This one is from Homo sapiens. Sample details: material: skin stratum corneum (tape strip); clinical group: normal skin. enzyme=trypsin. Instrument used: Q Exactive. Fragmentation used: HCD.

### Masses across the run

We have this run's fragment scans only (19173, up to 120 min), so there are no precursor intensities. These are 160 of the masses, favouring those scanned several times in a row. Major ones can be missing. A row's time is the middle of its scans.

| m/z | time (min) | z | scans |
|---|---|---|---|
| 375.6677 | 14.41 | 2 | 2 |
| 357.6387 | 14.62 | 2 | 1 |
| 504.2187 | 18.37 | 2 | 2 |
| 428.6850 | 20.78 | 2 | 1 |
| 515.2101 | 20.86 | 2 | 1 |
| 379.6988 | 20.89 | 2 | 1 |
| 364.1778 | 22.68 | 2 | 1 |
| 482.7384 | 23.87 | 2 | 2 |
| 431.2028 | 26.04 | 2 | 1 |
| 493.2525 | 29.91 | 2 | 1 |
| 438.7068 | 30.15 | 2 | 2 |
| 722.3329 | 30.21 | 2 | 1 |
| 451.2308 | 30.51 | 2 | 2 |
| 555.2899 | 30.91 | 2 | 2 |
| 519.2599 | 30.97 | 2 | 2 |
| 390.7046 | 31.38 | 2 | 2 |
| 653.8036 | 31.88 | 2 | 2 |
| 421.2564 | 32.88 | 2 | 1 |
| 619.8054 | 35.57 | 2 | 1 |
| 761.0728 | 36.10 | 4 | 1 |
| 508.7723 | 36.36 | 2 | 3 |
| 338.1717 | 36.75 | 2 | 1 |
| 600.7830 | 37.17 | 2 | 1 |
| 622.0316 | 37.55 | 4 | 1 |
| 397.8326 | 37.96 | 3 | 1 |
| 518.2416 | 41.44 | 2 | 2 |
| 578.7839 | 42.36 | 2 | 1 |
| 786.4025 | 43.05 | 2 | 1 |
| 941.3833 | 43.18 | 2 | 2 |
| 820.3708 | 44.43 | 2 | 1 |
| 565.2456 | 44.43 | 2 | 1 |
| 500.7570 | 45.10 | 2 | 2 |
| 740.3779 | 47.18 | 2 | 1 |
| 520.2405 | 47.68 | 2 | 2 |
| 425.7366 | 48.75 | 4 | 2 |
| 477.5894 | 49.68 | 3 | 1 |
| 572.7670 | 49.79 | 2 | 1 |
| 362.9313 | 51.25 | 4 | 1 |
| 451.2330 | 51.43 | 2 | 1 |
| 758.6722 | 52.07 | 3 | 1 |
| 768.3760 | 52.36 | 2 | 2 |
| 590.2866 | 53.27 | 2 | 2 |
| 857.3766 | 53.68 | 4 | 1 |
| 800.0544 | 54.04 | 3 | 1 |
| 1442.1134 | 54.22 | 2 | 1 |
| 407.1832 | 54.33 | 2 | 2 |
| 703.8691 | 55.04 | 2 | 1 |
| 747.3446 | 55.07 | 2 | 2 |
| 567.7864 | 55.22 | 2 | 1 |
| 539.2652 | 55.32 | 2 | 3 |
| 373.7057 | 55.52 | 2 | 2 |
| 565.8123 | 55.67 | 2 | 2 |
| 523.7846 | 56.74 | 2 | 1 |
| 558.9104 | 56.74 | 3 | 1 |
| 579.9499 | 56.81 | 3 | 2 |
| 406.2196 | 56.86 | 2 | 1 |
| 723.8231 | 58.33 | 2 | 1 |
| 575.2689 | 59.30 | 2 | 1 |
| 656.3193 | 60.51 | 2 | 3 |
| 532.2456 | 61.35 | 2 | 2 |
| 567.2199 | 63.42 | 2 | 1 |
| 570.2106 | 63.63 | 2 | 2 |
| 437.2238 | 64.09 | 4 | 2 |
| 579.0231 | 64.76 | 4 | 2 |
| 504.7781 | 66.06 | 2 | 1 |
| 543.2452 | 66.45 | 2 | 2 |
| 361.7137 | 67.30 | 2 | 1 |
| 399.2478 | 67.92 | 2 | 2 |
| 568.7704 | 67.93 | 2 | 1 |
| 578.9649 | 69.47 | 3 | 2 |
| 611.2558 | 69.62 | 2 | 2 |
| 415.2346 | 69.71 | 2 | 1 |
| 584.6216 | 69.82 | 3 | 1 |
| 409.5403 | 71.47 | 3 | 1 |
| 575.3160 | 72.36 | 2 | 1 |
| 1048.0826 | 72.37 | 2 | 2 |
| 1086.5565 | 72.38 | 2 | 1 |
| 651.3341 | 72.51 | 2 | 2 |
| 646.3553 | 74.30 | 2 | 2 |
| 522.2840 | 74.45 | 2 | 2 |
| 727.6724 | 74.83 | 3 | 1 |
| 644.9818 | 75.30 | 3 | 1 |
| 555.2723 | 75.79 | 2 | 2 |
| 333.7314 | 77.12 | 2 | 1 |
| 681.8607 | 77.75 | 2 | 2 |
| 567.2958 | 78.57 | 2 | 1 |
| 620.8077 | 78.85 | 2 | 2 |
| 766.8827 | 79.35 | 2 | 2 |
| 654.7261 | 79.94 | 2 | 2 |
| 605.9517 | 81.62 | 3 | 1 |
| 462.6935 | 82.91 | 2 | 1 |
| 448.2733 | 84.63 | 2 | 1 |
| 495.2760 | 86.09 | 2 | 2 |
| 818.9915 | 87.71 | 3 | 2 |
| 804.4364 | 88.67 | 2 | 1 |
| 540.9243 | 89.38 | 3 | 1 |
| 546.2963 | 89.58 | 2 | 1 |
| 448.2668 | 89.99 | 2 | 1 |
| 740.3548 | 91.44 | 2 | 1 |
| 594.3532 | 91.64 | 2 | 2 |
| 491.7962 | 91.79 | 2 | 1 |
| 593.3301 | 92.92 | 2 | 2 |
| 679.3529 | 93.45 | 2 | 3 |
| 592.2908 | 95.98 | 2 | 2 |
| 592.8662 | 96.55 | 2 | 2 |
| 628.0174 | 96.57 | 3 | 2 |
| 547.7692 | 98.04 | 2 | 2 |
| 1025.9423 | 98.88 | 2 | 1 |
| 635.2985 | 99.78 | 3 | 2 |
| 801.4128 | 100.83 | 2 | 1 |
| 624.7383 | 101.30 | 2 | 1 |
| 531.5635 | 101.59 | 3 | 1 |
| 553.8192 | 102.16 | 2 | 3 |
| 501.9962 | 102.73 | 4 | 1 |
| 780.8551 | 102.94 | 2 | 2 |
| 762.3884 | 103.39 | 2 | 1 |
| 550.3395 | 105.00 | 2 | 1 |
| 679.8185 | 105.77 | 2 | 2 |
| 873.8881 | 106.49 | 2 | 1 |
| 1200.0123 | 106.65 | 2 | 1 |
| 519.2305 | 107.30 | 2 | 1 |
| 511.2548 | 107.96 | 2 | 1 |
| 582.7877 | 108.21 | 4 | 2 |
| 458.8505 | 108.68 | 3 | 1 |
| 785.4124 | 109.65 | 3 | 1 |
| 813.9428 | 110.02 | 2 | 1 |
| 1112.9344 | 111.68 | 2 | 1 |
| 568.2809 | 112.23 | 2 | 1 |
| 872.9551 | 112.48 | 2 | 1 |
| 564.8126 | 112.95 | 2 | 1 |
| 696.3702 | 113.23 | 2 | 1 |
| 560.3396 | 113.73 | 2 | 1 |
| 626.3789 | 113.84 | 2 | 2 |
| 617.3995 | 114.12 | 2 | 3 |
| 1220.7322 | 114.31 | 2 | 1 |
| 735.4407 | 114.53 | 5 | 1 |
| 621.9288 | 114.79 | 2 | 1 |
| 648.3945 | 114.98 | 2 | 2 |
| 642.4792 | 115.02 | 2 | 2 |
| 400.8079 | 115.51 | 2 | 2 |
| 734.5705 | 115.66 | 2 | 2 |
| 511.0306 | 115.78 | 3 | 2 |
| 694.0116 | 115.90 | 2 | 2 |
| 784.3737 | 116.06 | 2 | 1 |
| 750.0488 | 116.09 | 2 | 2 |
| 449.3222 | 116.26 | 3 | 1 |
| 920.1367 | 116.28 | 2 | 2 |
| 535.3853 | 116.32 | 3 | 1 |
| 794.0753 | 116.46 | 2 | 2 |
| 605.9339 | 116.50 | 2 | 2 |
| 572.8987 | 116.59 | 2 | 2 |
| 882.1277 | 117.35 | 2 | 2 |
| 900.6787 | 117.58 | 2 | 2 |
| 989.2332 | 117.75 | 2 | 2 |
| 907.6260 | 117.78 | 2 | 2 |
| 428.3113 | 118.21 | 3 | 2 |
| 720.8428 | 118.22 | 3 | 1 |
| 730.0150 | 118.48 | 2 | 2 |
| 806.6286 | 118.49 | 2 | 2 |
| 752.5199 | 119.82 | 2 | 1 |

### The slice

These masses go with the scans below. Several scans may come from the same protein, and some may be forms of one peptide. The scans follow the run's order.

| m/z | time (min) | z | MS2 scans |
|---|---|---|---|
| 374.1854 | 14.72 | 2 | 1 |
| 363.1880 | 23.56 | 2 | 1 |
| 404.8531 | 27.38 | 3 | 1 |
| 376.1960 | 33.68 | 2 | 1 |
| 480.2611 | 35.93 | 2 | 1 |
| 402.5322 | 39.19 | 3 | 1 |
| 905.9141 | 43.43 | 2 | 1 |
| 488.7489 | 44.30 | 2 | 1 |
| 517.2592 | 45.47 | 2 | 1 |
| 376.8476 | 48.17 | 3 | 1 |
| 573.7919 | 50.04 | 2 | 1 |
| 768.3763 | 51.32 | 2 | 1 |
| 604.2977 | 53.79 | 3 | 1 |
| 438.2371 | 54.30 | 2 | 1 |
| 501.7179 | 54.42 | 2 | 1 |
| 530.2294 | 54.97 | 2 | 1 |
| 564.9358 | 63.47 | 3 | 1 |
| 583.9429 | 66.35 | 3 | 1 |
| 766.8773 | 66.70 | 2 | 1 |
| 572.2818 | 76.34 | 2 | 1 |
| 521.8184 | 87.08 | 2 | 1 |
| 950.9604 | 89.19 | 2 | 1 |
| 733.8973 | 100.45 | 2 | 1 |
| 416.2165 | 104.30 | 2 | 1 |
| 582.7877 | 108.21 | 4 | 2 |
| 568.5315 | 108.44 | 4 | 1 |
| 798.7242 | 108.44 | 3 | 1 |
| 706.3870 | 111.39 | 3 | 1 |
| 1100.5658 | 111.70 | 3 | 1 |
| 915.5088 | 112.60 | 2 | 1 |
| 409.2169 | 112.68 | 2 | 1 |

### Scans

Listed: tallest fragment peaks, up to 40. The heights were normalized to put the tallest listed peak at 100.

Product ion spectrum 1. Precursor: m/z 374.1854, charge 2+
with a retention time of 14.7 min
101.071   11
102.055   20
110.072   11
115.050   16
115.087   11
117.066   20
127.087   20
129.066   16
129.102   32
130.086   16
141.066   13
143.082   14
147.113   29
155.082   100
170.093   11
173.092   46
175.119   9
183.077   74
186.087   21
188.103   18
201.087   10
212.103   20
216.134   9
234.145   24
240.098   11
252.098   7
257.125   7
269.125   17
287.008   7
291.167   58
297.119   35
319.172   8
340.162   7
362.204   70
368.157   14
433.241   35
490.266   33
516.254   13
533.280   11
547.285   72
Fragment matches: y1 +K at 147.11; y2 +S at 234.15; y3 +G at 291.17; y4 +A at 362.20; y5 +A at 433.24; y6 +G at 490.27; y7 +G at 547.29; b2 +EA at 201.09; y1-H2O at 129.10; y1-NH3 at 130.09; y2-H2O at 216.13; b2-H2O at 183.08; b3-H2O at 240.10; b4-H2O at 297.12; b5-H2O at 368.16; a1 at 102.06; a2 at 173.09; internal AG-CO at 101.07; internal GG at 115.05; internal AA-CO at 115.09; internal AG at 129.07; internal AA at 143.08; internal AGG at 186.09; internal AGGA at 257.13
Sequence: EAGGAAGSK
How sure: very strong, 99%
From: Dermokine (DMKN, Q6E0U4)

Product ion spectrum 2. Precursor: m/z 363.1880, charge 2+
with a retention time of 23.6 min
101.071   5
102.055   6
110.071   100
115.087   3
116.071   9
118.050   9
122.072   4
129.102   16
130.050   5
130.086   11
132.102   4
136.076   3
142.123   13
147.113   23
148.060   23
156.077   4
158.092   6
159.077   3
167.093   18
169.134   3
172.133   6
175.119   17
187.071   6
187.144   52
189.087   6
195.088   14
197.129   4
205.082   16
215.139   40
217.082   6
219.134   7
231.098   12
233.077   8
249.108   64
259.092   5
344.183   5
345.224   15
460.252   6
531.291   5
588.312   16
Fragment matches: y1 +R at 175.12; y3 +AV at 345.22; y4 +D at 460.25; y5 +A at 531.29; y6 +G at 588.31; b2 +HG at 195.09; y1-NH3 at 158.09; a2 at 167.09; imm. H at 110.07
Sequence: HGADAVR
How sure: very strong, 99%
From: Dermokine (DMKN, Q6E0U4)

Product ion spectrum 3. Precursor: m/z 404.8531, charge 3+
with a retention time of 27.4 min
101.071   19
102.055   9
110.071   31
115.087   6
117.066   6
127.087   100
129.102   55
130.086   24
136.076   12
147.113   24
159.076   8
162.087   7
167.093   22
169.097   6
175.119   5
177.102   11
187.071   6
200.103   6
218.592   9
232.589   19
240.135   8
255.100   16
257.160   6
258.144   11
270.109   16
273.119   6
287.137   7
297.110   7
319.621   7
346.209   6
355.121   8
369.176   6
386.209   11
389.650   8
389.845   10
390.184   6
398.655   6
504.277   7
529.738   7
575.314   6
Fragment matches: y1 +K at 147.11; y3 +AQ at 346.21; y5 +SA at 504.28; y6 +A at 575.31; b4 2+ at 255.10; b5 2+ +E at 319.62; b7 2+ +AS at 398.66; y1-H2O at 129.10; y1-NH3 at 130.09; y2-H2O at 257.16; y2-NH3 at 258.14; b7-H2O 2+ at 389.65; imm. Q at 101.07; imm. E at 102.06; imm. H at 110.07
Sequence: NPC(cam)HEASAAQK
How sure: very strong, 99%
From: Dermcidin (DCD, P81605)

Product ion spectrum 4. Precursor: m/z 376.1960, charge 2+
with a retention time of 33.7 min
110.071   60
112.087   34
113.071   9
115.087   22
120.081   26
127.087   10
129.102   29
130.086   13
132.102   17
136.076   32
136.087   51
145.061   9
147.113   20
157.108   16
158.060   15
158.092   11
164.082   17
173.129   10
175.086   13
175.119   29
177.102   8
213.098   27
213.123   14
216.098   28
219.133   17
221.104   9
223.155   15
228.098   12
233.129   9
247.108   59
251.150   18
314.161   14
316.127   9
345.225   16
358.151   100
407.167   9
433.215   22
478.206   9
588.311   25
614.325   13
Relative to scan 2, the neutral mass is about 26.02 Da heavier. Shared peaks include that scan's y1, y3 and y6. Moved by the same mass: scan 2's b2 to 221.10.
Fragment matches: y1 +R at 175.12; y3 +AV at 345.23; y6 +GAD at 588.31; b1 +(+26)-H at 164.08; b2 +G at 221.10; b4 +AD at 407.17; b5 +A at 478.21; y1-H2O at 157.11; y1-NH3 at 158.09; a1 at 136.09; imm. H at 110.07; imm. R-NH3 at 112.09
Sequence: (+26)-HGADAVR
How sure: moderate, 75%
From: Dermokine (DMKN, Q6E0U4), if the peptide is right

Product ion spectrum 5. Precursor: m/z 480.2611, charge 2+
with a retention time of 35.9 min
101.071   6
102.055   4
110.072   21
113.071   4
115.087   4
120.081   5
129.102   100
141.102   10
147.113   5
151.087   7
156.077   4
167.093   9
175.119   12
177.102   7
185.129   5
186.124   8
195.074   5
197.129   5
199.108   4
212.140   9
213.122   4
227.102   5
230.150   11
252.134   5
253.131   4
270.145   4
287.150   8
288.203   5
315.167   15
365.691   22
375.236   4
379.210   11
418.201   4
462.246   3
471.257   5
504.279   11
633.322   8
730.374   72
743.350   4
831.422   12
Fragment matches: y1 +R at 175.12; y3 +VT at 375.24; y4 +E at 504.28; y5 +E at 633.32; y6 +P at 730.37; y6 2+ at 365.69; y7 +T at 831.42; b2 +KT at 230.15; b2-H2O at 212.14; b2-NH3 at 213.12; parent-H2O 2+ at 471.26; imm. E at 102.06
Sequence: KTPEEVTR
How sure: very strong, 99%
From: Arginase-1 (ARG1, P05089)

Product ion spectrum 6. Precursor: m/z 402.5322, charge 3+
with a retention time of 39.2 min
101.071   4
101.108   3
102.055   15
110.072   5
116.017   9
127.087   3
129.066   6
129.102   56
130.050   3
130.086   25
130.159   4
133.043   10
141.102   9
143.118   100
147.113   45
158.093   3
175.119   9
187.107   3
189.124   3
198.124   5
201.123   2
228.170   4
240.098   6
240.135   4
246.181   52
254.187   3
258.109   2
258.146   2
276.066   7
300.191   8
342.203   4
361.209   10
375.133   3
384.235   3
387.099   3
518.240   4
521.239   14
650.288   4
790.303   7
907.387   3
Fragment matches: y1 +K at 147.11; y2 +V at 246.18; y3 +D at 361.21; y4 +C(cam) at 521.24; y5 +E at 650.29; y7 +EQ at 907.39; y8 2+ +K at 518.24; y1-H2O at 129.10; y1-NH3 at 130.09; y2-H2O at 228.17; b2-H2O 2+ at 141.10; a1 at 143.12; internal EQ-H2O at 240.10; internal KE-H2O at 240.14; internal EQ at 258.11; internal KE at 258.15; internal C(cam)D at 276.07; internal C(cam)DV at 375.13; imm. Q at 101.07; imm. K at 101.11; imm. E at 102.06; imm. C(cam) at 133.04
Sequence: (cam)-LKEQEC(cam)DVK
How sure: strong, 90%
From: Arginase-1 (ARG1, P05089)

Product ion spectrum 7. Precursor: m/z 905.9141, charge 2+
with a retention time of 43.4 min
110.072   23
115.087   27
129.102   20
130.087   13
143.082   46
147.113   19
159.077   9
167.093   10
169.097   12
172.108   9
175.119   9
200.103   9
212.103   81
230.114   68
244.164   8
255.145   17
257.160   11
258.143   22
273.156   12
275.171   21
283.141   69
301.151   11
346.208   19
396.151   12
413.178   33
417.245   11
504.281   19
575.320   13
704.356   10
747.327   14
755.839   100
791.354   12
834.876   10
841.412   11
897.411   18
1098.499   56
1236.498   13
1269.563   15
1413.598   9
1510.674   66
Compared with scan 3, the neutral mass is about 598.28 Da heavier. The peaks in common include scan 3's y1, y3, y5 and y6.
Fragment matches: y1 +K at 147.11; y2 +Q at 275.17; y3 +A at 346.21; y4 +A at 417.25; y5 +S at 504.28; y6 +A at 575.32; y7 +E at 704.36; y8 +H at 841.41; y10 +PC(cam) at 1098.50; y12 +GN at 1269.56; y14 +GS at 1413.60; y15 +P at 1510.67; y15 2+ at 755.84; y16 2+ +A at 791.35; y17 2+ +S at 834.88; b2 +AA at 143.08; b3 +S at 230.11; b4 +A at 301.15; b13 at 1236.50; y1-H2O at 129.10; y1-NH3 at 130.09; y2-H2O at 257.16; y2-NH3 at 258.14; y15-NH3 2+ at 747.33; b3-H2O at 212.10; b4-H2O at 283.14; a2 at 115.09; a4 at 273.16; parent-NH3 2+ at 897.41; internal AS at 159.08; internal AP at 169.10; internal AQ-CO at 172.11; internal AQ at 200.10; internal PGSGN at 413.18; imm. H at 110.07
Sequence: AASAPGSGNPC(cam)HEASAAQK
How sure: very strong, 99%
From: Dermcidin (DCD, P81605)

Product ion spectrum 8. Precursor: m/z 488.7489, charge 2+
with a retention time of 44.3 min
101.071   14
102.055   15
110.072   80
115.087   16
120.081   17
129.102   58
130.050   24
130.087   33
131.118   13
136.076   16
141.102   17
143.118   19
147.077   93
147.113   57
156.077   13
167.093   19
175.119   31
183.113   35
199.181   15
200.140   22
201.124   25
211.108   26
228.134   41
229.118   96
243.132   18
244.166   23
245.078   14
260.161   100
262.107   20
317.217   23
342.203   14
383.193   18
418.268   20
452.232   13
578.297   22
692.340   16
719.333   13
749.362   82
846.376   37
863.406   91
Fragment matches: y1 +K at 147.11; y3 +GI at 317.22; y4 +T at 418.27; y5 +C(cam) at 578.30; y6 +N at 692.34; y7 +G at 749.36; y8 +N at 863.41; b2 +IN at 228.13; y1-H2O at 129.10; y1-NH3 at 130.09; y4-NH3 2+ at 201.12; y8-NH3 at 846.38; b2-NH3 at 211.11; a2 at 200.14
Sequence: INGNC(cam)TGIK
How sure: very strong, 99%
From: Alpha-amylase 1A (AMY1A, P0DUB6) (or a close relative)

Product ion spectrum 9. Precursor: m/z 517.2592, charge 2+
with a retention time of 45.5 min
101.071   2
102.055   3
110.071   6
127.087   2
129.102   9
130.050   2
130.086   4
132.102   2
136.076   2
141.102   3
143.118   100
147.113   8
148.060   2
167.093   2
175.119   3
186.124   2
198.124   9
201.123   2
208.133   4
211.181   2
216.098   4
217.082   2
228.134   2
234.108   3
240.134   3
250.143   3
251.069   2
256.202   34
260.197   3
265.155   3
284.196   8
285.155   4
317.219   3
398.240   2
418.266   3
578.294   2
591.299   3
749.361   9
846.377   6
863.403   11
Compared with scan 8, this peptide measures about 57.02 Da heavier. The peaks in common include scan 8's y1, y3, y4, y5, y7 and y8. Moved by the same mass: scan 8's b2 to 285.16.
Fragment matches: y1 +K at 147.11; y2 +I at 260.20; y3 +G at 317.22; y4 +T at 418.27; y5 +C(cam) at 578.29; y7 +GN at 749.36; y8 +N at 863.40; b2 +(cam)-IN at 285.16; y1-H2O at 129.10; y1-NH3 at 130.09; y4-NH3 2+ at 201.12; y8-NH3 at 846.38; a1 at 143.12
Sequence: (cam)-INGNC(cam)TGIK
How sure: moderate, 75%
From: Alpha-amylase 1A (AMY1A, P0DUB6) (or a close relative), if the peptide is right

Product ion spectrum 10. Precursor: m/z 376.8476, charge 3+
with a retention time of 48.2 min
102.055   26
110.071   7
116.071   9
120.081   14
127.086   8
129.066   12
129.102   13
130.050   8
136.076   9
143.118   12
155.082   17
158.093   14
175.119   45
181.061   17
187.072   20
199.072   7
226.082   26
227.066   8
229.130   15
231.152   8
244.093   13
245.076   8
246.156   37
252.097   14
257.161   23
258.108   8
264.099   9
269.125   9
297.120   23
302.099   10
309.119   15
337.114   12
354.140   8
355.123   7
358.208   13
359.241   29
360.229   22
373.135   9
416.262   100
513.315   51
Fragment matches: y1 +R at 175.12; y2 +A at 246.16; y3 +L at 359.24; y4 +G at 416.26; y5 +P at 513.32; y5 2+ at 257.16; b2 +EN at 244.09; y1-NH3 at 158.09; y2-NH3 at 229.13; b2-H2O at 226.08; b2-NH3 at 227.07; b3-H2O at 297.12; b4-H2O at 354.14; b4-NH3 at 355.12; a1 at 102.06; internal PG-CO at 127.09; internal AG at 129.07; internal PG at 155.08; internal GE at 187.07; internal ED at 245.08; internal AGE at 258.11; internal GED at 302.10; internal AGED at 373.14
Sequence: ENAGEDPGLAR
How sure: very strong, 99%
From: Dermcidin (DCD, P81605)

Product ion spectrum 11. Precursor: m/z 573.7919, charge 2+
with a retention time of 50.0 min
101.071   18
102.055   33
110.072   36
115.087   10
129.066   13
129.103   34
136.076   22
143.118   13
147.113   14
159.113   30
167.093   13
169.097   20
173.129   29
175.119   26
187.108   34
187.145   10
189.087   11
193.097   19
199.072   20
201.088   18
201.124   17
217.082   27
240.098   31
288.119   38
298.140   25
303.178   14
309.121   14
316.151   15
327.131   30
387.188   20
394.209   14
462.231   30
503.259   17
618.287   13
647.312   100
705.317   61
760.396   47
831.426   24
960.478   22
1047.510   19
Fragment matches: y4 at 462.23; y6 +GQ at 647.31; y7 +L at 760.40; y8 +A at 831.43; y9 +E at 960.48; y10 +S at 1047.51; b2 +VS at 187.11; b3 +E at 316.15; b4 +A at 387.19; b2-H2O at 169.10; b3-H2O at 298.14; a2 at 159.11; internal SEA at 288.12; imm. Q at 101.07; imm. E at 102.06
Sequence: VSEALGQGTRE
How sure: very strong, 99%
From: Dermokine (DMKN, Q6E0U4)

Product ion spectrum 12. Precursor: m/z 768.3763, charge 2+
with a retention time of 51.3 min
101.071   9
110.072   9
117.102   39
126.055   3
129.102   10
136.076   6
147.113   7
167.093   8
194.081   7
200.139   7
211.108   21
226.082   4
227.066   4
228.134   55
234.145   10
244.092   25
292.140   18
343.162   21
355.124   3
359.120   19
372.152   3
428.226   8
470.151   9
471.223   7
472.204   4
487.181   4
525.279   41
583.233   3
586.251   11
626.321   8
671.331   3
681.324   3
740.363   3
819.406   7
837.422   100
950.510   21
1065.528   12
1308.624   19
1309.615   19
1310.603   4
Fragment matches: y1 +K at 147.11; y2 +S at 234.15; y3 +H(cam) at 428.23; y4 +P at 525.28; y5 +T at 626.32; y6 +N at 740.36; y7 +P at 837.42; y8 +L at 950.51; y9 +D at 1065.53; y11 +DQ at 1308.62; b2 +VQ at 228.13; b3 +D at 343.16; b4 +Q at 471.22; b5 +D at 586.25; y1-H2O at 129.10; y7-H2O at 819.41; b2-NH3 at 211.11; b6-H2O at 681.32; a2 at 200.14; internal QD at 244.09; internal PH(cam) at 292.14; internal DQD at 359.12; internal QDQ at 372.15; internal DQDL at 472.20; internal QDQD at 487.18; imm. Q at 101.07; imm. H at 110.07
Sequence: VQDQDLPNTPH(cam)SK
How sure: strong, 90%
From: Desmocollin-1 (DSC1, Q08554)

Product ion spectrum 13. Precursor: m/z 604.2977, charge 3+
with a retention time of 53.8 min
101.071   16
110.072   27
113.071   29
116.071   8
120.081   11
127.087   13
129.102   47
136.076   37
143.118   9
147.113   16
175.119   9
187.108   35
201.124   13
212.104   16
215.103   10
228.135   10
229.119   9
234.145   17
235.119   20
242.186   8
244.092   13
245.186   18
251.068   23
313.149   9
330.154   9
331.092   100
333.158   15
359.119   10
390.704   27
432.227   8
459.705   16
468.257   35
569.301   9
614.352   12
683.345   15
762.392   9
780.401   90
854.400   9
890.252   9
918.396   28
Fragment matches: y1 +K at 147.11; y2 +S at 234.15; y4 +PH at 468.26; y5 +T at 569.30; y6 +N at 683.35; y7 +P at 780.40; y7 2+ at 390.70; b2 +(cam)-M(ox)K at 333.16; b3 +V at 432.23; b7 at 918.40; b7 2+ at 459.71; y1-H2O at 129.10; y7-H2O at 762.39; b7-CH4SO at 854.40; internal PNT at 313.15; internal DQD at 359.12; imm. Q at 101.07; imm. H at 110.07
Sequence: (cam)-M(ox)KVQDQDLPNTPHSK
How sure: moderate, 70%
From: Desmocollin-1 (DSC1, Q08554), if the peptide is right

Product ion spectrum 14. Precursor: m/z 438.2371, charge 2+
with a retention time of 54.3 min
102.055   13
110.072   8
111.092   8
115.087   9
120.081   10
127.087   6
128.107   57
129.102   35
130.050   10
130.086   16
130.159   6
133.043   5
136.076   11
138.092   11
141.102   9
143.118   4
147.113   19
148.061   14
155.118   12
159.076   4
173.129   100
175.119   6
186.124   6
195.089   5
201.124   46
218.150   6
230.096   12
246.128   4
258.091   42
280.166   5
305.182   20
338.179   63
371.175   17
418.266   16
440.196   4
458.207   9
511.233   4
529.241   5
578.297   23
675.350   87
Fragment matches: y1 +K at 147.11; y2 +A at 218.15; y3 +S at 305.18; y4 +I at 418.27; y5 +C(cam) at 578.30; y6 +P at 675.35; y6 2+ at 338.18; b2 +VT at 201.12; b4 +PC(cam) at 458.21; y1-H2O at 129.10; y1-NH3 at 130.09; b3-H2O at 280.17; b4-H2O at 440.20; a2 at 173.13; internal SA at 159.08; internal PC(cam)-CO at 230.10; internal PC(cam) at 258.09; internal PC(cam)I at 371.18; internal PC(cam)ISA at 529.24; imm. C(cam) at 133.04
Sequence: VTPC(cam)ISAK
How sure: very strong, 99%
From: Arginase-1 (ARG1, P05089)

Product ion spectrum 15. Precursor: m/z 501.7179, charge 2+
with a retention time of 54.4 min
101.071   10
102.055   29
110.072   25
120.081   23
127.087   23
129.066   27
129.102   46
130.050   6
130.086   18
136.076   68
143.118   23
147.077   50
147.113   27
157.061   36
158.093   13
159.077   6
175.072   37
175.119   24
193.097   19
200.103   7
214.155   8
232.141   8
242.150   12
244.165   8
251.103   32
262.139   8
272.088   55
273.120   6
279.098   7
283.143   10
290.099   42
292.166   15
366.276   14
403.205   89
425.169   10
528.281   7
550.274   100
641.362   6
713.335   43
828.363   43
Fragment matches: y1 +R at 175.12; y2 +G at 232.14; y4 +GN at 403.21; y5 +F at 550.27; y6 +Y at 713.34; y7 +D at 828.36; b2 +SS at 175.07; b3 +D at 290.10; y1-NH3 at 158.09; b2-H2O at 157.06; b3-H2O at 272.09; a2 at 147.08; internal DY-CO at 251.10; internal DY at 279.10; imm. F at 120.08; imm. Y at 136.08
Sequence: SSDYFGNGR
How sure: very strong, 99%
From: Alpha-amylase 1A (AMY1A, P0DUB6) (or a close relative)

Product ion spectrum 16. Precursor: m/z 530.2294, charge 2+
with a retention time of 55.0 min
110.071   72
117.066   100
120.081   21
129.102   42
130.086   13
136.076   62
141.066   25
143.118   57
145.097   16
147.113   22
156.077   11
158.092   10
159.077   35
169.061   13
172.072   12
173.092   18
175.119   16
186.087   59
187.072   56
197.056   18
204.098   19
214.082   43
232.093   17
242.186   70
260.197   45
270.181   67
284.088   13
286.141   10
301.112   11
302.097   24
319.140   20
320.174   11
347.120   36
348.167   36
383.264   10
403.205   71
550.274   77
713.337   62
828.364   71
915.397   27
Relative to scan 15, this peptide measures about 57.02 Da heavier. Recurring here: scan 15's y1, y4, y5, y6 and y7. Moved by the same mass: scan 15's b2 to 232.09, b3 to 347.12.
Fragment matches: y1 +R at 175.12; y4 +GNG at 403.21; y5 +F at 550.27; y6 +Y at 713.34; y7 +D at 828.36; y8 +S at 915.40; b2 +(cam)-SS at 232.09; b3 +D at 347.12; y1-NH3 at 158.09; b2-H2O at 214.08; a1 at 117.07; a2 at 204.10; internal GN at 172.07; internal FGN at 319.14; imm. F at 120.08; imm. Y at 136.08
Sequence: (cam)-SSDYFGNGR
How sure: strong, 85%
From: Alpha-amylase 1A (AMY1A, P0DUB6) (or a close relative)

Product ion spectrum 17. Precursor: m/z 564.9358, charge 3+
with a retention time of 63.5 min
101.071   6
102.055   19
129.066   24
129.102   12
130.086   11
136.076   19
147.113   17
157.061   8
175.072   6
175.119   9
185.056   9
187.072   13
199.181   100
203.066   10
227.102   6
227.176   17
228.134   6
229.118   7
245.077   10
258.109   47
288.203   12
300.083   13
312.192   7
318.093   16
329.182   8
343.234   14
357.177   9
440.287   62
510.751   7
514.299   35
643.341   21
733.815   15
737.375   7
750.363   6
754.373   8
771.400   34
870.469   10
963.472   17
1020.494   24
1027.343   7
Fragment matches: y1 +K at 147.11; y3 +PV at 343.23; y4 +P at 440.29; y6 +C(cam)H at 737.38; y8 +PE at 963.47; y9 +G at 1020.49; y9 2+ at 510.75; y13 2+ at 733.82; b2 +II at 227.18; y1-H2O at 129.10; y1-NH3 at 130.09; a2 at 199.18; internal DS-CO at 175.07; internal DS-H2O at 185.06; internal EG at 187.07; internal DS at 203.07; internal PE at 227.10; internal ID at 229.12; internal DE at 245.08; internal DSD-H2O at 300.08; internal DSD at 318.09; imm. E at 102.06
Sequence: IIDSDEGPEC(cam)HPPVK
How sure: very strong, 99%
From: Desmocollin-1 (DSC1, Q08554)
Apparently also in the isolation window: AGEVQEPELR (2+), giving b2 at 129.07; y1 at 175.12; b3 at 258.11; y2 at 288.20; b4 at 357.18; y4 at 514.30; y5 at 643.34; y6 at 771.40; y7 at 870.47

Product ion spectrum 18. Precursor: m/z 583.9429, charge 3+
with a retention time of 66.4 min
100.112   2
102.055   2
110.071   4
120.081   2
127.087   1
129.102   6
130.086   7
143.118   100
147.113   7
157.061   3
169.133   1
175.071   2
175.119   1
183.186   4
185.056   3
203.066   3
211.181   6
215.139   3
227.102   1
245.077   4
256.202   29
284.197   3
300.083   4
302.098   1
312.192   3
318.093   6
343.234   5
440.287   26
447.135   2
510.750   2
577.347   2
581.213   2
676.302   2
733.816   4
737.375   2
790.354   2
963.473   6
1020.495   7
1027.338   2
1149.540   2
Against scan 17, the neutral mass is about 57.02 Da heavier. The peaks in common include that scan's y1, y3, y4, y6, y8, y9, y9 2+ and y13 2+. Moved by the same mass: that scan's b2 to 284.20.
Fragment matches: y1 +K at 147.11; y3 +PV at 343.23; y4 +P at 440.29; y5 +H at 577.35; y6 +C(cam) at 737.38; y8 +PE at 963.47; y9 +G at 1020.50; y9 2+ at 510.75; y10 +E at 1149.54; y12 2+ +SD at 676.30; y13 2+ +D at 733.82; y14 2+ +I at 790.35; b2 +(cam)-II at 284.20; y1-H2O at 129.10; y1-NH3 at 130.09; a1 at 143.12; a2 at 256.20; internal DS-CO at 175.07; internal DS-H2O at 185.06; internal DS at 203.07; internal PE at 227.10; internal DE at 245.08; internal DSD-H2O at 300.08; internal DEG at 302.10; internal DSD at 318.09; internal DSDE at 447.14; imm. E at 102.06; imm. H at 110.07
Sequence: (cam)-IIDSDEGPEC(cam)HPPVK
How sure: strong, 85%
From: Desmocollin-1 (DSC1, Q08554)

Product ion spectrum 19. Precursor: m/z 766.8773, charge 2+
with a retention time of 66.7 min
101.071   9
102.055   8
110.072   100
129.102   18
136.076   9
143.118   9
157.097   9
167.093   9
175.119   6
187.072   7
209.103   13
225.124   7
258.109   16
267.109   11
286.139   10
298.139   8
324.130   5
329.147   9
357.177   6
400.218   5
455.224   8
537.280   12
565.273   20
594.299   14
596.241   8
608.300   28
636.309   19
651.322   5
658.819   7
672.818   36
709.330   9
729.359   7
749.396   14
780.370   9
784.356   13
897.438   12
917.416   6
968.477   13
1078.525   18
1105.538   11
Fragment matches: y4 at 455.22; y8 at 784.36; y9 +L at 897.44; y10 +A at 968.48; y11 +H at 1105.54; b2 +VG at 157.10; b3 +E at 286.14; b4 +A at 357.18; b6 +AH at 565.27; b7 +A at 636.31; b8 +L at 749.40; b12 at 1078.53; b13 2+ +H at 608.30; b14 2+ +E at 672.82; b15 2+ +I at 729.36; y7-H2O at 709.33; a2 at 129.10; a6 at 537.28; internal GE at 187.07; internal AH at 209.10; internal GEA at 258.11; internal HE at 267.11; internal GHE at 324.13; internal GEAA at 329.15; imm. E at 102.06; imm. H at 110.07
Sequence: VGEAAHALGNTGHEIG
How sure: very strong, 99%
From: Dermokine (DMKN, Q6E0U4)

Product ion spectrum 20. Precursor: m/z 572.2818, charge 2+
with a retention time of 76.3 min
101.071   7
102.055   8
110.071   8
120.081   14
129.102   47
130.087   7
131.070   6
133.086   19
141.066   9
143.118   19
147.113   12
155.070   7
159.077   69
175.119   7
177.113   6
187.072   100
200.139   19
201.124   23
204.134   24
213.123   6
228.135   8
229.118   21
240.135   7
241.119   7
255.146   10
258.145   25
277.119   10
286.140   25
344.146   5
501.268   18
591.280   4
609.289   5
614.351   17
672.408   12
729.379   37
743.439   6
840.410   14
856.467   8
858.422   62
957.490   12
Fragment matches: y1 +K at 147.11; y2 +G at 204.13; y5 +ES(-h2o)V at 501.27; y6 +L at 614.35; y7 +D at 729.38; y8 +E at 858.42; y9 +V at 957.49; b2 +DA at 187.07; b3 +V at 286.14; y1-H2O at 129.10; y1-NH3 at 130.09; y8-H2O at 840.41; a2 at 159.08; a3 at 258.15; internal VE-CO at 201.12; internal VE at 229.12; internal VED at 344.15; imm. E at 102.06
Sequence: DAVEDLES(-h2o)VGK
How sure: weak, 55%
Other possibilities: DAVEDLE(-h2o)SVGK, very weak, 35%
The doubt is over which residue is modified.
From: Dermcidin (DCD, P81605)

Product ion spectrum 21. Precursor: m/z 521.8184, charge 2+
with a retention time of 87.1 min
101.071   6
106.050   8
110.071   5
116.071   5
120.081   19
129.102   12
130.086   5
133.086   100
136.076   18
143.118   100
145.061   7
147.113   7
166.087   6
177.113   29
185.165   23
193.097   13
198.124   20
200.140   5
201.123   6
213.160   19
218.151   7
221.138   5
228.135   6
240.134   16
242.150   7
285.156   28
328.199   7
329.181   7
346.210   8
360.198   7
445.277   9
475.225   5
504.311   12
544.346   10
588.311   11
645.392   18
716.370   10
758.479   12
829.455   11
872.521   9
Fragment matches: y1 +K at 147.11; y2 +A at 218.15; y3 +Q at 346.21; y4 +V at 445.28; y5 +V at 544.35; y6 +T at 645.39; y7 +I at 758.48; y8 +N at 872.52; b2 +(cam)-LN at 285.16; y1-H2O at 129.10; y1-NH3 at 130.09; y2-H2O at 200.14; y2-NH3 at 201.12; y3-H2O at 328.20; y3-NH3 at 329.18; a1 at 143.12; imm. Q at 101.07
Sequence: (cam)-LNITVVQAK
How sure: strong, 90%
From: Toll-interacting protein (TOLLIP, Q9H0E2)

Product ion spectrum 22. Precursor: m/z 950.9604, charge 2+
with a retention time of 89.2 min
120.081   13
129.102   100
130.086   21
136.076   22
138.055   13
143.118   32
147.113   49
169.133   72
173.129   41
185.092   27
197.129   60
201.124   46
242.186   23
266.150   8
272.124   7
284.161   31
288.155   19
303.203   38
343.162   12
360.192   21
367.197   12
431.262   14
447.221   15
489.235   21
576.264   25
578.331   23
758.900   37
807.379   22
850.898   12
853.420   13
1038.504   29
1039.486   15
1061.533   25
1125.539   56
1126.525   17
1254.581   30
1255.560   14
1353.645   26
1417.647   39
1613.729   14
Fragment matches: y1 +K at 147.11; y3 +GV at 303.20; y4 +Q at 431.26; y5 +F at 578.33; y7 +QM(ox) at 853.42; y9 +GQ at 1038.50; y10 +S at 1125.54; y11 +E at 1254.58; y12 +Y at 1417.65; y14 2+ +PV at 807.38; y15 2+ +S at 850.90; b2 +SL at 201.12; b3 +S at 288.16; y1-H2O at 129.10; y1-NH3 at 130.09; y10-CH4SO at 1061.53; y12-CH4SO at 1353.65; b4-H2O at 367.20; a2 at 173.13; internal PV-CO at 169.13; internal SP at 185.09; internal PV at 197.13; internal SPV-H2O at 266.15; internal SPV at 284.16; internal PVY at 360.19; internal SPVY at 447.22; internal PVYE at 489.24; internal PVYES at 576.26; imm. F at 120.08; imm. Y at 136.08
Sequence: SLSPVYESGQQM(ox)FQGVK
How sure: very strong, 99%
From: Kallikrein-5 (KLK5, Q9Y337)

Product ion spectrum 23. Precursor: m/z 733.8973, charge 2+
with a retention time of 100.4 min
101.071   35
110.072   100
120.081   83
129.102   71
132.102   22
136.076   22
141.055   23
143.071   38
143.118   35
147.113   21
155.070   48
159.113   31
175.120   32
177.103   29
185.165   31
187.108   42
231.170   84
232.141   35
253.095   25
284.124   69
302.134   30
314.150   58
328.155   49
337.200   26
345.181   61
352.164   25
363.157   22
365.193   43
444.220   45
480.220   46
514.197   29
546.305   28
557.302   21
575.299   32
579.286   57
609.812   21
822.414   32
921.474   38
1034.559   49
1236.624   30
Fragment matches: y1 +L at 132.10; y2 +V at 231.17; y5 +LDS at 546.31; b4 at 365.19; b5 +D at 480.22; b6 +V at 579.29; b8 +KD at 822.41; b9 +V at 921.47; b10 +L at 1034.56; b11 2+ +D at 575.30; b12 +S at 1236.62; b12-H2O 2+ at 609.81; a2 at 101.07; a4 at 337.20; internal DSV-H2O at 284.12; internal DSV at 302.13; internal VHD at 352.16; imm. H at 110.07
Sequence: GAVHDVKDVLDSVL
How sure: very strong, 99%
From: Dermcidin (DCD, P81605)

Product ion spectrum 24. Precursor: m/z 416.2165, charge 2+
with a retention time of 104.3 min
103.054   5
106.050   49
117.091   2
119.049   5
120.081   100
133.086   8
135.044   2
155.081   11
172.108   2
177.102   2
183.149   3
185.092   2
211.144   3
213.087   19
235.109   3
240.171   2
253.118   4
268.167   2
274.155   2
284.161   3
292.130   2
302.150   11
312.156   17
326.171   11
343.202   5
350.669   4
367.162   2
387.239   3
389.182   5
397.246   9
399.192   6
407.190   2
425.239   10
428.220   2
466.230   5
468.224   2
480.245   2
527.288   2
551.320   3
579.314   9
Fragment matches: y1 +S at 106.05; y2 +F at 253.12; y4 +PG at 407.19; b2 +IP at 211.14; b3 +D at 326.17; b4 +V at 425.24; b6 +PG at 579.31; y2-H2O at 235.11; y3-H2O at 292.13; y4-H2O at 389.18; a2 at 183.15; a4 at 397.25; a6 at 551.32; internal PG at 155.08; internal PD-CO at 185.09; internal PD at 213.09; internal PGF at 302.15; internal PDV at 312.16; internal PDVPG at 466.23; imm. F at 120.08
Sequence: IPDVPGFS
How sure: strong, 95%
From: Arginase-1 (ARG1, P05089)

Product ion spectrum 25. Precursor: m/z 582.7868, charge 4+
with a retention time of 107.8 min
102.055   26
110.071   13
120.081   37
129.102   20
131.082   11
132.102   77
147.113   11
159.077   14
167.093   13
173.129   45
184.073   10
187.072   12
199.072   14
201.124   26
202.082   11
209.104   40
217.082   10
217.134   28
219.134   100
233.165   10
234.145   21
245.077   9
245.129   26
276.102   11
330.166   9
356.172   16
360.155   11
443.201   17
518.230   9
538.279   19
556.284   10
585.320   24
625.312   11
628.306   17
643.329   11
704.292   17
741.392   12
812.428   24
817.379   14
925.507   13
Fragment matches: y1 +K at 147.11; y2 +S at 234.15; y5 +H(cam)AE at 628.31; y6 +I at 741.39; y7 +A at 812.43; y8 +I at 925.51; y10 2+ +PF at 585.32; b2 +AH at 209.10; b3 +F at 356.17; b4 +S at 443.20; b5 +I at 556.28; y1-H2O at 129.10; b5-H2O at 538.28; b6-H2O at 625.31; internal DPF at 360.16; imm. E at 102.06; imm. H at 110.07; imm. F at 120.08
Sequence: AHFSISNSAEDPFIAIH(cam)AESK
How sure: weak, 60%
Other possibilities: AHFSISNSAEDPFIAIHAE(cam)SK, very weak, 15%
The doubt is over which residue is modified.
From: Alpha-amylase 1A (AMY1A, P0DUB6) (or a close relative), if the peptide is right

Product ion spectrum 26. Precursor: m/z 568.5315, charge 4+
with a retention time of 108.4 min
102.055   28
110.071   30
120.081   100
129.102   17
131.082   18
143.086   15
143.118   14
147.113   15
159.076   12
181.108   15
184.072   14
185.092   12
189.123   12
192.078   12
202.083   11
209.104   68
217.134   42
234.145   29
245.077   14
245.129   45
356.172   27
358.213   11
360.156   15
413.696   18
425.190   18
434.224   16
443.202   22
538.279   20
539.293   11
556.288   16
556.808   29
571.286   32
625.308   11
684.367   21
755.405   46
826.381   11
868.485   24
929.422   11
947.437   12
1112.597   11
Fragment matches: y1 +K at 147.11; y2 +S at 234.15; y4 +AE at 434.22; y5 +H at 571.29; y6 +I at 684.37; y7 +A at 755.41; y8 +I at 868.49; y10 2+ +PF at 556.81; b2 +AH at 209.10; b3 +F at 356.17; b4 +S at 443.20; b5 +I at 556.29; y1-H2O at 129.10; b4-H2O at 425.19; b5-H2O at 538.28; b6-H2O at 625.31; b8-H2O at 826.38; b8-H2O 2+ at 413.70; a2 at 181.11; internal SA-CO at 131.08; internal SA at 159.08; internal SN-H2O at 184.07; internal SN at 202.08; internal PF-CO at 217.13; internal ED at 245.08; internal PF at 245.13; internal PFI at 358.21; internal DPF at 360.16; imm. E at 102.06; imm. H at 110.07; imm. F at 120.08
Sequence: AHFSISNSAEDPFIAIHAESK
How sure: very strong, 99%
From: Alpha-amylase 1A (AMY1A, P0DUB6) (or a close relative)

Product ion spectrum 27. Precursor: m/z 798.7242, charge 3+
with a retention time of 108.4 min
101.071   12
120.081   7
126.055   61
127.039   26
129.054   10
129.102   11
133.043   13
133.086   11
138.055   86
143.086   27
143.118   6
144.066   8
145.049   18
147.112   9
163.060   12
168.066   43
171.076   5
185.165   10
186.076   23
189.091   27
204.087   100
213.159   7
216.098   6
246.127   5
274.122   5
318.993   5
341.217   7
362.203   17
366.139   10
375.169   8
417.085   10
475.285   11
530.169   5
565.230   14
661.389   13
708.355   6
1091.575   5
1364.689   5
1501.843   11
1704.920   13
Fragment matches: y1 +K at 147.11; y3 +SQ at 362.20; y4 +L at 475.29; y6 +SV at 661.39; b2 +VL at 213.16; b3 +Q at 341.22; y1-H2O at 129.10; a2 at 185.17; oxonium HexNAc fragment at 138.06; oxonium HexNAc fragment at 144.07; oxonium HexNAc-2H2O at 168.07; oxonium HexNAc-H2O at 186.08; oxonium HexNAc at 204.09; oxonium HexHexNAc at 366.14; Y0 at 1501.84; Y1 at 1704.92; internal SQ at 216.10; internal C(cam)L-CO at 246.13; internal C(cam)L at 274.12; imm. Q at 101.07; imm. C(cam) at 133.04
Sequence: VLQC(cam)LN(HexNAc2Hex3)ISVLSQK
How sure: strong, 90%
From: Kallikrein-5 (KLK5, Q9Y337)

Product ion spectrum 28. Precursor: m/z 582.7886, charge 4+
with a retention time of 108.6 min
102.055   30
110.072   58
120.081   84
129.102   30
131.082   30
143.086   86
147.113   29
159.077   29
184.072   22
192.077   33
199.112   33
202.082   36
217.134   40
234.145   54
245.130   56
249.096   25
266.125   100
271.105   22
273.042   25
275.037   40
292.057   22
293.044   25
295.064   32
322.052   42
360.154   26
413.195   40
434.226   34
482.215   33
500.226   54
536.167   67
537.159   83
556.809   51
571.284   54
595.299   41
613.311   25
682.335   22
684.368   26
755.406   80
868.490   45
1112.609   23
Against scan 26, the neutral mass is about 57.03 Da heavier. Recurring here: scan 26's y1, y2, y4, y5, y6, y7, y8 and y10 2+. Shifted by that mass: scan 26's b2 to 266.13, b3 to 413.20, b4 to 500.23, b5 to 613.31.
Fragment matches: y1 +K at 147.11; y2 +S at 234.15; y4 +AE at 434.23; y5 +H at 571.28; y6 +I at 684.37; y7 +A at 755.41; y8 +I at 868.49; y10 +PF at 1112.61; y10 2+ at 556.81; b2 +(cam)-AH at 266.13; b3 +F at 413.20; b4 +S at 500.23; b5 +I at 613.31; y1-H2O at 129.10; b4-H2O at 482.22; b5-H2O at 595.30; b6-H2O at 682.34; internal SA-CO at 131.08; internal SA at 159.08; internal SN-H2O at 184.07; internal SN at 202.08; internal PF-CO at 217.13; internal PF at 245.13; internal DPF at 360.15; imm. E at 102.06; imm. H at 110.07; imm. F at 120.08
Sequence: (cam)-AHFSISNSAEDPFIAIHAESK
How sure: weak, 60%
Other possibilities: AH(cam)FSISNSAEDPFIAIHAESK, very weak, 10%
The doubt is over which residue is modified.
From: Alpha-amylase 1A (AMY1A, P0DUB6) (or a close relative), if the peptide is right

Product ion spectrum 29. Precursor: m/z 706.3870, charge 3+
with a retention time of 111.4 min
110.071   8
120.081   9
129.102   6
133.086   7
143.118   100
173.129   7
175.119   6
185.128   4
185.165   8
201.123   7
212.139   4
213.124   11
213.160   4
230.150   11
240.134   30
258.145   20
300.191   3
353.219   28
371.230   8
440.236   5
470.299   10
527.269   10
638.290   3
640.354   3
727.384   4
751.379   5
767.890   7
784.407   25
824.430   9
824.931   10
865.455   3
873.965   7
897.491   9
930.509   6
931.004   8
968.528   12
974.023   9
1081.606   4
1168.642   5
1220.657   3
Fragment matches: y1 +R at 175.12; y4 +GHA at 440.24; y5 +S at 527.27; y6 +I at 640.35; y7 +S at 727.38; y8 +G at 784.41; y9 +I at 897.49; y10 +A at 968.53; y11 +L at 1081.61; y12 +S at 1168.64; y16 2+ at 767.89; y17 2+ +L at 824.43; y18 2+ +V at 873.97; y19 2+ +L at 930.51; y20 2+ +S at 974.02; b2 +(cam)-IS at 258.15; b3 +L at 371.23; b4 +V at 470.30; b12 at 1220.66; y18-NH3 2+ at 865.46; b2-H2O at 240.13; b3-H2O at 353.22; a1 at 143.12; a2 at 230.15; internal SL-CO at 173.13; internal LA at 185.13; internal LV-CO at 185.17; internal SL at 201.12; internal LV at 213.16; internal SLV at 300.19; imm. H at 110.07; y17 2+ M+1 at 824.93; y19 2+ M+1 at 931.00
Sequence: (cam)-ISLVLGGDHSLAIGSISGHAR
How sure: strong, 85%
From: Arginase-1 (ARG1, P05089)

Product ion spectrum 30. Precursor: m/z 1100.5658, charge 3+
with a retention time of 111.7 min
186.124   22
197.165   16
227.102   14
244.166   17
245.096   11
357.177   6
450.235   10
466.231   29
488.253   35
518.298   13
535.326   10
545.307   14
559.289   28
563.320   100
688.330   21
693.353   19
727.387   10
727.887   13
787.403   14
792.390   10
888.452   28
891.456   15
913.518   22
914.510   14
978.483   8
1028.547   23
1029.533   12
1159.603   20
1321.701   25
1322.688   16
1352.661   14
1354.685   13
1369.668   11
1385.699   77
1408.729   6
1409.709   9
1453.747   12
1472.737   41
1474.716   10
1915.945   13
Fragment matches: y2 +PK at 244.17; y4 +PM(ox) at 488.25; y5 +A at 559.29; y6 +E at 688.33; y7 +V at 787.40; y8 +T at 888.45; y11 +GTL at 1159.60; y13 +PE at 1385.70; y13 2+ at 693.35; y14 +S at 1472.74; b1 +(cam)-K at 186.12; b3 +YT at 450.24; b4 +L at 563.32; b8 at 913.52; b9 +D at 1028.55; b12 +PTQ at 1354.69; b13 2+ +V at 727.39; y13-CH4SO at 1321.70; y14-CH4SO at 1408.73; b4-H2O at 545.31; a4 at 535.33; internal PE at 227.10; internal PM(ox) at 245.10; internal PPGVD at 466.23; b13 2+ M+1 at 727.89
Sequence: (cam)-KYTLPPGVDPTQVSSSLSPEGTLTVEAPM(ox)PK
How sure: strong, 85%
From: Heat shock protein beta-1 (HSPB1, P04792)

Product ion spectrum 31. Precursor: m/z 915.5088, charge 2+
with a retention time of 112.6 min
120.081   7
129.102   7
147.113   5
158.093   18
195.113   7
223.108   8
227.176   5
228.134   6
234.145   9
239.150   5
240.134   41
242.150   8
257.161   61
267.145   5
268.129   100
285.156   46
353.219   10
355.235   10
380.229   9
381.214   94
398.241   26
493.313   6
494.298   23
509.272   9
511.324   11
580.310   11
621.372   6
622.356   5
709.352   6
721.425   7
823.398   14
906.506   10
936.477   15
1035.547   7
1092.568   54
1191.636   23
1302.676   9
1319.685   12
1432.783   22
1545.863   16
Fragment matches: nothing assigned
Sequence: unassigned

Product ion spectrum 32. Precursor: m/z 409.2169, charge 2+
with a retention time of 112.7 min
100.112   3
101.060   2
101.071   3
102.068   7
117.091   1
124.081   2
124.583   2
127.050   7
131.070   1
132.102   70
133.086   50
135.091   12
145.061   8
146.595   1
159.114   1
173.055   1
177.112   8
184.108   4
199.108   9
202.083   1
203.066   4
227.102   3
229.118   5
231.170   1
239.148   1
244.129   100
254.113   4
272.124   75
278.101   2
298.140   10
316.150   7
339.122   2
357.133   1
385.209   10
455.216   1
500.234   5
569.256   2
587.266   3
Against scan 23, this peptide measures about 649.36 Da lighter. Shared peaks include scan 23's y1 and y2. Shifted by that mass: that scan's b8 to 173.06 (b1 here), b10 to 385.21 (b3 here), b12 to 587.27 (b5 here).
Fragment matches: y1 +L at 132.10; y2 +V at 231.17; b1 +(cam)-D at 173.06; b2 +V at 272.12; b3 +L at 385.21; b4 +D at 500.23; b5 +S at 587.27; b2-H2O at 254.11; b5-H2O at 569.26; a1 at 145.06; a2 at 244.13; internal DS at 203.07; internal LD at 229.12; internal LDS-H2O at 298.14; internal LDS at 316.15
Sequence: (cam)-DVLDSVL
How sure: strong, 85%
From: Dermcidin (DCD, P81605)

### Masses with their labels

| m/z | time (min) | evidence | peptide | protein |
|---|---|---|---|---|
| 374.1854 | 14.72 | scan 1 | EAGGAAGSK | DMKN |
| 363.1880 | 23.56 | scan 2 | HGADAVR | DMKN |
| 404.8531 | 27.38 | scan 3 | NPC(cam)HEASAAQK | DCD |
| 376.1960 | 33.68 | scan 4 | (+26)-HGADAVR (uncertain) | DMKN, if the peptide is right |
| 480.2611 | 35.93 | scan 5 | KTPEEVTR | ARG1 |
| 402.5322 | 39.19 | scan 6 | (cam)-LKEQEC(cam)DVK | ARG1 |
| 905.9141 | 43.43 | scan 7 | AASAPGSGNPC(cam)HEASAAQK | DCD |
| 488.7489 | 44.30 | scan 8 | INGNC(cam)TGIK | AMY1A (or a close relative) |
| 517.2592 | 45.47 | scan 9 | (cam)-INGNC(cam)TGIK (uncertain) | AMY1A (or a close relative), if the peptide is right |
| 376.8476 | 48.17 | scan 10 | ENAGEDPGLAR | DCD |
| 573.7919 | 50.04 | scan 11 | VSEALGQGTRE | DMKN |
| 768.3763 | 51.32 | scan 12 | VQDQDLPNTPH(cam)SK | DSC1 |
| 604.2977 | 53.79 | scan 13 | (cam)-M(ox)KVQDQDLPNTPHSK (uncertain) | DSC1, if the peptide is right |
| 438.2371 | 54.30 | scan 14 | VTPC(cam)ISAK | ARG1 |
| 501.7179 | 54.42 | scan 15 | SSDYFGNGR | AMY1A (or a close relative) |
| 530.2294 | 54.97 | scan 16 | (cam)-SSDYFGNGR | AMY1A (or a close relative) |
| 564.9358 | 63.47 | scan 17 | IIDSDEGPEC(cam)HPPVK | DSC1 |
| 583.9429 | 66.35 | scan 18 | (cam)-IIDSDEGPEC(cam)HPPVK | DSC1 |
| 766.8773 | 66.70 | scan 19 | VGEAAHALGNTGHEIG | DMKN |
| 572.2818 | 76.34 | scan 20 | DAVEDLES(-h2o)VGK (site uncertain) | DCD |
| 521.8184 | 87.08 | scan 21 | (cam)-LNITVVQAK | TOLLIP |
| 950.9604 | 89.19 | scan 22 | SLSPVYESGQQM(ox)FQGVK | KLK5 |
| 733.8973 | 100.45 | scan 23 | GAVHDVKDVLDSVL | DCD |
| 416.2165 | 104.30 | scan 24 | IPDVPGFS | ARG1 |
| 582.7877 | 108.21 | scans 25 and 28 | (cam)-AHFSISNSAEDPFIAIHAESK (uncertain) | AMY1A (or a close relative), if the peptide is right |
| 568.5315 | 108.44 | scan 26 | AHFSISNSAEDPFIAIHAESK | AMY1A (or a close relative) |
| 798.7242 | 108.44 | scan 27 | VLQC(cam)LN(HexNAc2Hex3)ISVLSQK | KLK5 |
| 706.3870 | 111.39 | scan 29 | (cam)-ISLVLGGDHSLAIGSISGHAR | ARG1 |
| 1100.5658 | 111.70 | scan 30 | (cam)-KYTLPPGVDPTQVSSSLSPEGTLTVEAPM(ox)PK | HSPB1 |
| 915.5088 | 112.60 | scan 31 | unlabelled | - |
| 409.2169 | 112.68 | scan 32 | (cam)-DVLDSVL | DCD |

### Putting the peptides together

- Scans 1, 2, 11 and 19: 4 peptides of Dermokine (DMKN, Q6E0U4). These scans cover residues 58-77, 99-114 and 123-129 of its 476 residues. Scan 4 may belong here too.
- Scans 3, 7, 10, 20, 23 and 32: 6 peptides of Dermcidin (DCD, P81605). These scans cover residues 24-53 and 86-110 of its 110 residues.
- Scans 5, 6, 14, 24 and 29: 5 peptides of Arginase-1 (ARG1, P05089). These scans cover residues 40-48, 93-113, 156-163, 165-172 and 284-291 of its 322 residues.
- Scans 8, 15, 16 and 26: 3 peptides of Alpha-amylase 1A (AMY1A, P0DUB6). These scans cover residues 259-267, 473-481 and 490-510 of its 511 residues. Each could also come from a close relative. Scans 9, 25 and 28 may belong here too.
- Scans 12, 17 and 18: 2 peptides of Desmocollin-1 (DSC1, Q08554). These scans cover residues 377-389 and 462-476 of its 894 residues. Scan 13 may belong here too.
- Scans 22 and 27: 2 peptides of Kallikrein-5 (KLK5, Q9Y337). These scans cover residues 122-138 and 203-215 of its 293 residues.